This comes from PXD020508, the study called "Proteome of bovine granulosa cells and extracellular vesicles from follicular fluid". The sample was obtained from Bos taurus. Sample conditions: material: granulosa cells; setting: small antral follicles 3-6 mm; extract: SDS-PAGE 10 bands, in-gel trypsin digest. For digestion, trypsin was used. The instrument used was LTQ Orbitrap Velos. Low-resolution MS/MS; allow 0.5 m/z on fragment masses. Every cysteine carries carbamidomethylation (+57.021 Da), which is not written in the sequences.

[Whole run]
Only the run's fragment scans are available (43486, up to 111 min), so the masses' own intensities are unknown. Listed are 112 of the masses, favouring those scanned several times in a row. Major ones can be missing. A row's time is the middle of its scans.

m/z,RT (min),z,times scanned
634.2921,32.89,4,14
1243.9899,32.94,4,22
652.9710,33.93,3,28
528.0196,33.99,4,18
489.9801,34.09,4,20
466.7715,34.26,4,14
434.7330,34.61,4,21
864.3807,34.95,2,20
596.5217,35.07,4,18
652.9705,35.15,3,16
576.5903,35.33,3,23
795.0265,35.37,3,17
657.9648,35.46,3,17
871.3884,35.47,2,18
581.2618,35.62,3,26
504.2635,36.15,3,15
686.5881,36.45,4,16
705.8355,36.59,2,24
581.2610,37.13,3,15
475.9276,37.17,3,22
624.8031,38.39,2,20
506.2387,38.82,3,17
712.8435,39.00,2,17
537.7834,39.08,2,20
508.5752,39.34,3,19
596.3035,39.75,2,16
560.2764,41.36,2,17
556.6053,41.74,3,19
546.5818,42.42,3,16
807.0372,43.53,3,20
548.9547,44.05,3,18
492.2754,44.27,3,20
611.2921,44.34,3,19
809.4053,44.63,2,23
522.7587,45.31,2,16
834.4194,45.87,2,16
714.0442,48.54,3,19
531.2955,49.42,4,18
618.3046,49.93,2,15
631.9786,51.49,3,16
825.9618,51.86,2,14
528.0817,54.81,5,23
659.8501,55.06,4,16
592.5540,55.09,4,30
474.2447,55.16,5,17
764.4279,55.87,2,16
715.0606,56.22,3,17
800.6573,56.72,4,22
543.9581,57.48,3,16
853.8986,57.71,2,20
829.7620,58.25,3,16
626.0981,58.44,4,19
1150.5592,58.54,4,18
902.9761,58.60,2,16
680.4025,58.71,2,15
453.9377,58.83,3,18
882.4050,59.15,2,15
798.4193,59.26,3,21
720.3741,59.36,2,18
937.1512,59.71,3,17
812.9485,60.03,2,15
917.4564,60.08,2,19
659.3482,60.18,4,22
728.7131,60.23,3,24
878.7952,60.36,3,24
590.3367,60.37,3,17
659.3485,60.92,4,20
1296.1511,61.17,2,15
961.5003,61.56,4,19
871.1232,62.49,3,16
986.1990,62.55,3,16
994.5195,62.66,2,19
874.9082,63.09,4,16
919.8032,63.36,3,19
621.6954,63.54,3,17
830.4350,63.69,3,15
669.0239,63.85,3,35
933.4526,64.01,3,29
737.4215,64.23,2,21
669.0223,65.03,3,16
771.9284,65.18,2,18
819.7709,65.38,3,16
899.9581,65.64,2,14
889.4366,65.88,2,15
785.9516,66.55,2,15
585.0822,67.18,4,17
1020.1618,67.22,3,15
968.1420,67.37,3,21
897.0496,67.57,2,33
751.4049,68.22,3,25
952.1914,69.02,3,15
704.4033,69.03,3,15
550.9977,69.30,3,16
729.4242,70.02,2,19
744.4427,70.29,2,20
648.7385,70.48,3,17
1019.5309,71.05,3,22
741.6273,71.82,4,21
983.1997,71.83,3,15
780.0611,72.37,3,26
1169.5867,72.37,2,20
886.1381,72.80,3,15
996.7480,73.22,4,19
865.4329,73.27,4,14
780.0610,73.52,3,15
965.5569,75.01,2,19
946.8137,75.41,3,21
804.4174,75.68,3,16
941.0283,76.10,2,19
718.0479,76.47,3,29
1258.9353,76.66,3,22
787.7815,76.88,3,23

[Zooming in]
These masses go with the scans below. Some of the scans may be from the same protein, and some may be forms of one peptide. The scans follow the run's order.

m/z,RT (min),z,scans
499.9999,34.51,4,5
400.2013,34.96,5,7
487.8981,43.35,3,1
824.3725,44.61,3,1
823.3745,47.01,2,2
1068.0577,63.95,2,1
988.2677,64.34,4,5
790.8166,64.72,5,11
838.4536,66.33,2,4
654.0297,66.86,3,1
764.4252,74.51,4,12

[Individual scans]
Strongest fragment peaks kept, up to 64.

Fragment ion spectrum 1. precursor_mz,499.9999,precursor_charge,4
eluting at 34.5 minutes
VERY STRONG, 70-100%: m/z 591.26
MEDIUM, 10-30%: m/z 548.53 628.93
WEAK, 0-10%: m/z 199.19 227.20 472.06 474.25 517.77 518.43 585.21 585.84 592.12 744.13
Annotated peaks: {"y3 +CHR": 472.06, "y9(2+)": 517.77, "y14(3+)": 548.53, "y15(3+) +Q": 591.26, "y16(3+) +L": 628.93, "b2 +LL": 227.20, "a2": 199.19}
Candidates:
  LLQRPPEEPAAHADCHR: probable
From: Inhibin alpha chain (INHA, P07994)

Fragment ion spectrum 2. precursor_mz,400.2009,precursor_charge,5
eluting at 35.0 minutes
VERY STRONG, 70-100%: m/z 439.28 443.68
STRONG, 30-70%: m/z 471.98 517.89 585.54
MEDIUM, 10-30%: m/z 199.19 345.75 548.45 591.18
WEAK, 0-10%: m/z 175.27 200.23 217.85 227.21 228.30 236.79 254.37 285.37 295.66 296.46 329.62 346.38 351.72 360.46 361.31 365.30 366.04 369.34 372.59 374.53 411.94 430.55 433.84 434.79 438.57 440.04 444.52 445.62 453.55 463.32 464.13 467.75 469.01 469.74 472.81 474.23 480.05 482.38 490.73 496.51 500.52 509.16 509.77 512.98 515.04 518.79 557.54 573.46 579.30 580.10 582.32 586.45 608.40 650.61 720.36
Same neutral mass as scan 1, in a different charge state and at about the same time. Shared peaks include scan 1's b2, y3, y9(2+) and y14(3+).
Annotated peaks: {"y3 +CHR": 471.98, "y3(2+)": 236.79, "y5(2+) +AD": 329.62, "y7(2+) +AH": 433.84, "y9(2+) +PA": 517.89, "y9(3+)": 345.75, "y10(2+) +E": 582.32, "y14(3+)": 548.45, "b2 +LL": 227.21, "a2": 199.19, "y15(3+) or b5-NH3": 591.18, "y3 isotope": 472.81}
Candidates:
  LLQRPPEEPAAHADCHR: confident
From: Inhibin alpha chain (INHA, P07994)

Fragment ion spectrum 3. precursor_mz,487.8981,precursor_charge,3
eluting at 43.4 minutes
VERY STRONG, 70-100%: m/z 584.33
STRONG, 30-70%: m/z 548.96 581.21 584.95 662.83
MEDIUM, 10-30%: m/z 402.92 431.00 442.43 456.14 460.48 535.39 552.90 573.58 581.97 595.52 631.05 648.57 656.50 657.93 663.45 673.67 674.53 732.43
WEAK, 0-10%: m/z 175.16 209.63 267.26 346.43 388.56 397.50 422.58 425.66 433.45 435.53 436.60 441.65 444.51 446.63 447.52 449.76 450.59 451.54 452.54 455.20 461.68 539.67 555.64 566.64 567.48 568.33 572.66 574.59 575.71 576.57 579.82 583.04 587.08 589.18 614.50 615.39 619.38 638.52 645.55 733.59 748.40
Annotated peaks: {"y1 +R": 175.16, "y7(2+)": 402.92, "y9(2+) +EY": 548.96, "y10(2+) +A": 584.33, "y11(2+) +F": 657.93}
Candidates:
  M(ox)FAEYLASDSRR: confident
From: Coatomer subunit epsilon (COPE, Q28104)

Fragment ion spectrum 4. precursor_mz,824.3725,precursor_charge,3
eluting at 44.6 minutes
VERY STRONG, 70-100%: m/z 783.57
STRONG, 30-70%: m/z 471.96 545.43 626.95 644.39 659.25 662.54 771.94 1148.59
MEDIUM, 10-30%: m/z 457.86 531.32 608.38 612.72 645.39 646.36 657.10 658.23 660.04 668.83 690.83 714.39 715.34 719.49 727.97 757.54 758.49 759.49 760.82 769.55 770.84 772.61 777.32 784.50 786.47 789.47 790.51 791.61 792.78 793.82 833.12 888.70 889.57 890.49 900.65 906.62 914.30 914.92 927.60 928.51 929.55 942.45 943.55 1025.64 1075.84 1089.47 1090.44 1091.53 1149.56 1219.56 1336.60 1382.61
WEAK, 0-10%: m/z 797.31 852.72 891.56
Annotated peaks: {"y6": 644.39, "y8 +VY": 906.62, "y10 +GQ": 1091.53, "y11 +G": 1148.59, "y12 +A": 1219.56, "y13 +Y": 1382.61, "b7": 942.45, "b7(2+)": 471.96, "b8 +F": 1089.47, "b8(2+)": 545.43, "b9(2+) +Y": 626.95, "b10(2+) +A": 662.54, "b11(2+) +G": 690.83, "b12(2+) +G": 719.49, "b13(2+) +Q": 783.57, "b14(2+) +V": 833.12, "y7-H2O": 789.47, "b7 isotope": 943.55, "b8 isotope": 1090.44, "y11 isotope": 1149.56}
Candidates:
  TREEECHFYAGGQVYPGEVSR: confident
From: Peroxiredoxin-4 (PRDX4, Q9BGI2)

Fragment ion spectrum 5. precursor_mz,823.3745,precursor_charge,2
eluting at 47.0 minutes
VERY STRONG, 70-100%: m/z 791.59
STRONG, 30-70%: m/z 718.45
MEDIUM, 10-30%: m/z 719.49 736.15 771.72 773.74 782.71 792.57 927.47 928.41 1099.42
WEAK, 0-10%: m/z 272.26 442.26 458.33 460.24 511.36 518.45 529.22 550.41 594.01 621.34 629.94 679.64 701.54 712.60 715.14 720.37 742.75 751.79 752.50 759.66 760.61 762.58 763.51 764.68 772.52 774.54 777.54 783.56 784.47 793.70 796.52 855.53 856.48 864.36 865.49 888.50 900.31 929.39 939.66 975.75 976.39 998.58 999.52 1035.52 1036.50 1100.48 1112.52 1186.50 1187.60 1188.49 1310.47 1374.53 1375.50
Annotated peaks: {"y2 +PR": 272.26, "y3 +W": 458.33, "y4 +Y": 621.34, "y5 +P": 718.45, "y6 +H": 855.53, "y8 +PM(ox)": 1099.42, "y8(2+)": 550.41, "y9(2+) +S": 594.01, "b4": 460.24, "b7 +SPM(ox)": 791.59, "b11": 1374.53, "b4-H2O": 442.26, "b5-H2O": 529.22, "y5 isotope": 719.49, "b7 isotope": 792.57, "y6 isotope": 856.48, "y8 isotope": 1100.48, "b11 isotope": 1375.50}
Candidates:
  (ac)-TTNTSPM(ox)HPYWPR: confident
From: EBP cholestenol delta-isomerase (EBP, A0AAA9SXN0)

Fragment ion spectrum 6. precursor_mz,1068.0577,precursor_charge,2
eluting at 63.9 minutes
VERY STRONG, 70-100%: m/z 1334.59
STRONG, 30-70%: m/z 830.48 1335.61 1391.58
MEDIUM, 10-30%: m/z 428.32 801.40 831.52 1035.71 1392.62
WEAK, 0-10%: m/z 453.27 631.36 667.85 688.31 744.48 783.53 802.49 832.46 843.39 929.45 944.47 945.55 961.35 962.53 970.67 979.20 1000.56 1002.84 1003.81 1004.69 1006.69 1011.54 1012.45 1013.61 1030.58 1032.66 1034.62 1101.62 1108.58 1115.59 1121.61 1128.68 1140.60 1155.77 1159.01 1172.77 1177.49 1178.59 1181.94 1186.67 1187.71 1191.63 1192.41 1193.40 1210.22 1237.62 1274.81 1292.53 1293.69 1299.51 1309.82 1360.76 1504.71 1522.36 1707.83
Annotated peaks: {"y4": 428.32, "y9": 843.39, "y10 +T": 944.47, "y12 +PV": 1140.60, "y13 +P": 1237.62, "y14 +P": 1334.59, "y14(2+)": 667.85, "y15 +G": 1391.58, "y16 +L": 1504.71, "y21(2+)": 1032.66, "b6": 631.36, "b7 +L": 744.48, "b8 +G": 801.40, "b12": 1191.63, "b18": 1707.83, "b8-H2O": 783.53, "b13-H2O": 1274.81, "b8 isotope": 802.49, "y10 isotope": 945.55, "y14 isotope": 1335.61, "y15 isotope": 1392.62}
Candidates:
  ALFLDALGPPPVTGEGGDPGVR: probable
From: Inhibin alpha chain (INHA, P07994)

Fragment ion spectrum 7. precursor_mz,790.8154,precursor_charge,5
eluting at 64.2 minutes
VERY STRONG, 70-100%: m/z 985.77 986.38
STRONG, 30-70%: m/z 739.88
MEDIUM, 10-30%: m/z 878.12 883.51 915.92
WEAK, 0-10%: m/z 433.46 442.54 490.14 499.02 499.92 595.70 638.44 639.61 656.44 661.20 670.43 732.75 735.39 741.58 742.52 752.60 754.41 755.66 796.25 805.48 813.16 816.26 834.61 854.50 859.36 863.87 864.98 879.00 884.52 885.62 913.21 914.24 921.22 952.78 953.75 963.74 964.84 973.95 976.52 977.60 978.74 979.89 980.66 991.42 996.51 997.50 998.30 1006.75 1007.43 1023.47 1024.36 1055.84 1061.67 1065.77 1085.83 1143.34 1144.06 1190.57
Annotated peaks: {"y6": 670.43, "y23(3+)": 878.12, "y24(3+) +L": 915.92, "y26(3+) +PL": 985.77, "y27(3+) +I": 1023.47, "y28(3+) +N": 1061.67, "b7": 656.44, "b9 +IN": 883.51, "b9(2+)": 442.54, "b10 +I": 996.51, "b10(2+)": 499.02, "b7-H2O": 638.44, "y26-H2O(3+) or y26-NH3(3+)": 979.89, "b9 isotope": 884.52, "b10 isotope": 997.50}
Candidates:
  RQGGLGSINIPLLADLNHQISKDYGVYLEDSGHTLR: probable
From: Peroxiredoxin-4 (PRDX4, Q9BGI2)

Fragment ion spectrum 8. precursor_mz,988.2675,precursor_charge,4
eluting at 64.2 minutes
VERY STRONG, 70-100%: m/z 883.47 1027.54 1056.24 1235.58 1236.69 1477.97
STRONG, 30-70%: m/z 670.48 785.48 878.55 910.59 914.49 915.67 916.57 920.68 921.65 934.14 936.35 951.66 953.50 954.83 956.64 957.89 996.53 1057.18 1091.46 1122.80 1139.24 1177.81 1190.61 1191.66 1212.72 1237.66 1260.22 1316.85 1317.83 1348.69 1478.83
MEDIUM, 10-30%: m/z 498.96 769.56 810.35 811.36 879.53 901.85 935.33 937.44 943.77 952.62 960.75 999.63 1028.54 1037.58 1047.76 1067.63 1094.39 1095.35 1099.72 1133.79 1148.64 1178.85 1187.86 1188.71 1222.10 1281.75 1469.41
Same neutral mass as scan 7, at another charge and at about the same time. Shared peaks include scan 7's b9, b10, b10(2+) and y6.
Annotated peaks: {"y6": 670.48, "y7 +D": 785.48, "y8 +E": 914.49, "y9 +L": 1027.54, "y10 +Y": 1190.61, "y25(3+)": 953.50, "y26(2+) +P": 1477.97, "b8": 769.56, "b9 +N": 883.47, "b10 +I": 996.53, "b10(2+)": 498.96, "b19(2+)": 999.63, "b20(2+) +I": 1056.24, "b21(2+) +S": 1099.72, "b30(3+)": 1094.39, "y8 isotope": 915.67, "y9 isotope": 1028.54, "y10 isotope": 1191.66}
Candidates:
  RQGGLGSINIPLLADLNHQISKDYGVYLEDSGHTLR: confident
From: Peroxiredoxin-4 (PRDX4, Q9BGI2)

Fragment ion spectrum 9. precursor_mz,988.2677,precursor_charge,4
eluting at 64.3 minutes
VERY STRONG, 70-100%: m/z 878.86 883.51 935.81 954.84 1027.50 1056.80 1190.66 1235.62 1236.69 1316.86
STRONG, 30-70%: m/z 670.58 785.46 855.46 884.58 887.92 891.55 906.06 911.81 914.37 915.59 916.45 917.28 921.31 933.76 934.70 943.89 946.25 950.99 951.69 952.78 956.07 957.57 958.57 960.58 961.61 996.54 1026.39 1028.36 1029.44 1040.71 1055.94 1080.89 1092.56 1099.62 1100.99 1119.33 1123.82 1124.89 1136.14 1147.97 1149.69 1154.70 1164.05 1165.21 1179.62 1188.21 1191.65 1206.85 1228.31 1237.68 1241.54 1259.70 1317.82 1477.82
Same precursor as scan 8 and at about the same time. The peaks in common include scan 8's b9, b10, b21(2+), y7, y8, y9, y10 and y26(2+).
Annotated peaks: {"y7": 785.46, "y8 +E": 914.37, "y9 +L": 1027.50, "y10 +Y": 1190.66, "y26(2+)": 1477.82, "b9": 883.51, "b10 +I": 996.54, "b18(2+)": 935.81, "b21(2+) +QIS": 1099.62, "b9 isotope": 884.58, "y9 isotope": 1028.36, "y10 isotope": 1191.65}
Candidates:
  RQGGLGSINIPLLADLNHQISKDYGVYLEDSGHTLR: probable
From: Peroxiredoxin-4 (PRDX4, Q9BGI2)

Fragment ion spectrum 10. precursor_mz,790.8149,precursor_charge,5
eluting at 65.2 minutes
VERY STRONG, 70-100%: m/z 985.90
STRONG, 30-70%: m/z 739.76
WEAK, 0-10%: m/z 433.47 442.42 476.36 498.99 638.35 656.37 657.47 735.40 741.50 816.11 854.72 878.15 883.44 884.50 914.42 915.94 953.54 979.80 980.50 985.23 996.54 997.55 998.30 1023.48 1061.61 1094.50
Same precursor as scan 7. Recurring here: scan 7's b7, b9, b10, b10(2+), y23(3+), y24(3+), y26(3+) and y27(3+).
Annotated peaks: {"y23(3+)": 878.15, "y24(3+) +L": 915.94, "y25(3+) +L": 953.54, "y26(3+) +P": 985.90, "y27(3+) +I": 1023.48, "b7": 656.37, "b9 +IN": 883.44, "b10 +I": 996.54, "b10(2+)": 498.99, "b7 isotope": 657.47, "b9 isotope": 884.50, "b10 isotope": 997.55}
Candidates:
  RQGGLGSINIPLLADLNHQISKDYGVYLEDSGHTLR: probable
From: Peroxiredoxin-4 (PRDX4, Q9BGI2)

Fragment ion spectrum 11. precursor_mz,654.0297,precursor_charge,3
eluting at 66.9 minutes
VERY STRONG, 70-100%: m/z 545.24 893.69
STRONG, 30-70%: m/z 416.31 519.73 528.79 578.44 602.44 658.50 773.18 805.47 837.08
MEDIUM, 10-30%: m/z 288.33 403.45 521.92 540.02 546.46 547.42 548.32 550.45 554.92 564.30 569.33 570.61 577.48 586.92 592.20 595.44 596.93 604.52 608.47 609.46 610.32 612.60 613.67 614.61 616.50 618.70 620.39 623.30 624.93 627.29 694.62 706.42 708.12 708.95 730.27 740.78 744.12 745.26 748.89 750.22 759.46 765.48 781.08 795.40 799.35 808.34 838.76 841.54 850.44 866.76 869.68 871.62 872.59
Annotated peaks: {"y2 +LR": 288.33, "y3 +Q": 416.31, "y4 +E": 545.24, "y5 +L": 658.50, "y6 +F": 805.47, "y14(2+)": 850.44, "b7": 808.34, "b9(2+) +TF": 528.79, "b10(2+) +V": 578.44, "b13(2+) +FLE": 773.18, "b14(2+) +Q": 837.08, "b15(2+) +L": 893.69}
Candidates:
  LM(ox)PHTVLTFVFLEQLR: confident
From: Mitochondrial dicarboxylate carrier (SLC25A10, F1MBS4)

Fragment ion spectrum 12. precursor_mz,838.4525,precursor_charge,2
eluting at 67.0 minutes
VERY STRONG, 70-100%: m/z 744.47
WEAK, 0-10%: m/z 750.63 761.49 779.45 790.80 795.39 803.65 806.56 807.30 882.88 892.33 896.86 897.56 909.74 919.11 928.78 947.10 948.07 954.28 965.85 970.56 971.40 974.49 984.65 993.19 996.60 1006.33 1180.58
Annotated peaks: {"y8": 897.56, "y10 +PW": 1180.58, "y13(2+) +PPL": 744.47, "y14(2+) +T": 795.39}
Candidates:
  STPPLPWPWSPAALR: probable
From: Inhibin alpha chain (INHA, P07994)

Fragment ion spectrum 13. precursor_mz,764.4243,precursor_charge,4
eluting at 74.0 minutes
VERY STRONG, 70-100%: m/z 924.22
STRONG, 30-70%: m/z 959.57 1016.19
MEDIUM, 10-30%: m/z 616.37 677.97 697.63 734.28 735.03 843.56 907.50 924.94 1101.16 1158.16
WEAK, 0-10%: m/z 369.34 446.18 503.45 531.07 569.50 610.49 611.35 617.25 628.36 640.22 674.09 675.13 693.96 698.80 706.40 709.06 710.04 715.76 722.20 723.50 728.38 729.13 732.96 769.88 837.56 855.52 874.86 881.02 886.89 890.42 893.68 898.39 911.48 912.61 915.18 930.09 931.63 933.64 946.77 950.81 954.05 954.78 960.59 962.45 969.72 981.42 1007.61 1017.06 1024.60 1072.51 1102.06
Annotated peaks: {"y3 +GHR": 369.34, "y6 +NTI": 697.63, "y8 +YV": 959.57, "y15(2+)": 924.22, "y15(3+)": 616.37, "y17(2+) +IA": 1016.19, "y17(3+)": 677.97, "y19(2+) +GI": 1101.16, "y22(3+) +TLL": 843.56, "y24(3+) +NE": 924.94, "y26(3+) +GL": 981.42, "b6": 628.36, "b9 +LLG": 911.48, "b10 +I": 1024.60, "y15-H2O(2+)": 915.18, "b7-H2O": 723.50, "b9-H2O": 893.68, "b17-H2O(2+)": 931.63, "y6 isotope": 698.80, "b9 isotope": 912.61, "y8 isotope": 960.59}
Candidates:
  IGLNETLLGIIAPFWLKDTYVNTIGHR: confident
From: Enoyl-CoA delta isomerase 1, mitochondrial (ECI1, F1MTT7)

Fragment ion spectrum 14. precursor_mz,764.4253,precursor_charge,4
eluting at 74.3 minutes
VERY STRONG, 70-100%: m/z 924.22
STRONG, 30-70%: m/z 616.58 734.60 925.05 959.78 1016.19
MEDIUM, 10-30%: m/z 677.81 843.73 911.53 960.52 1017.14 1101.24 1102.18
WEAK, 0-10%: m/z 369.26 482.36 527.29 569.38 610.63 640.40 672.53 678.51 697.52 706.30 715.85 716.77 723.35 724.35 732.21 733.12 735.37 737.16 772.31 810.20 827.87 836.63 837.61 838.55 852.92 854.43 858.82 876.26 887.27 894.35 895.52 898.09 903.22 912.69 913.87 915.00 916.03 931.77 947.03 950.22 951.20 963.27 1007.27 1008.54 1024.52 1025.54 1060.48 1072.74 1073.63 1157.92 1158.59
Same precursor as scan 13 and at about the same time. Shared peaks include scan 13's y3, y6, y15(2+), y15(3+), y17(2+), y17(3+), y19(2+) and y22(3+).
Annotated peaks: {"y3 +GHR": 369.26, "y4 +I": 482.36, "y6 +NT": 697.52, "y9 +TYV": 1060.48, "y15(2+)": 924.22, "y15(3+)": 616.58, "y17(2+) +IA": 1016.19, "y17(3+)": 677.81, "y18(2+) +I": 1072.74, "y19(2+) +G": 1101.24, "y19(3+)": 734.60, "y22(3+) +TLL": 843.73, "b5": 527.29, "b8 +TLL": 854.43, "b9 +G": 911.53, "b10 +I": 1024.52, "y17-H2O(2+)": 1007.27, "b7-NH3": 724.35, "y16(2+) or y8": 959.78, "b9 isotope": 912.69, "b10 isotope": 1025.54}
Candidates:
  IGLNETLLGIIAPFWLKDTYVNTIGHR: confident
From: Enoyl-CoA delta isomerase 1, mitochondrial (ECI1, F1MTT7)

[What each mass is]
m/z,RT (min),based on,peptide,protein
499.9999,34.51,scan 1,LLQRPPEEPAAHADCHR,INHA
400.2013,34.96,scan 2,LLQRPPEEPAAHADCHR,INHA
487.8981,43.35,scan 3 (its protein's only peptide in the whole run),M(ox)FAEYLASDSRR,COPE (rests on one peptide)
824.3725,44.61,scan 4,TREEECHFYAGGQVYPGEVSR,PRDX4
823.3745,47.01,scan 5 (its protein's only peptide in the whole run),(ac)-TTNTSPM(ox)HPYWPR,EBP (rests on one peptide)
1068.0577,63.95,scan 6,ALFLDALGPPPVTGEGGDPGVR,INHA
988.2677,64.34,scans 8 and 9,RQGGLGSINIPLLADLNHQISKDYGVYLEDSGHTLR,PRDX4
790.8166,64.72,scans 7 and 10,RQGGLGSINIPLLADLNHQISKDYGVYLEDSGHTLR,PRDX4
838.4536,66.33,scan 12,STPPLPWPWSPAALR,INHA
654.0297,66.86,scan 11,LM(ox)PHTVLTFVFLEQLR,SLC25A10
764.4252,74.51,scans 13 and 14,IGLNETLLGIIAPFWLKDTYVNTIGHR,ECI1

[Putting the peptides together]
- Scans 1, 2, 6 and 12: 3 peptides of Inhibin alpha chain (INHA, P07994). These scans cover residues 34-55 and 227-258 of its 360 residues.
- Scans 4, 7, 8, 9 and 10: 2 peptides of Peroxiredoxin-4 (PRDX4, Q9BGI2). These scans cover residues 49-69 and 168-203 of its 274 residues.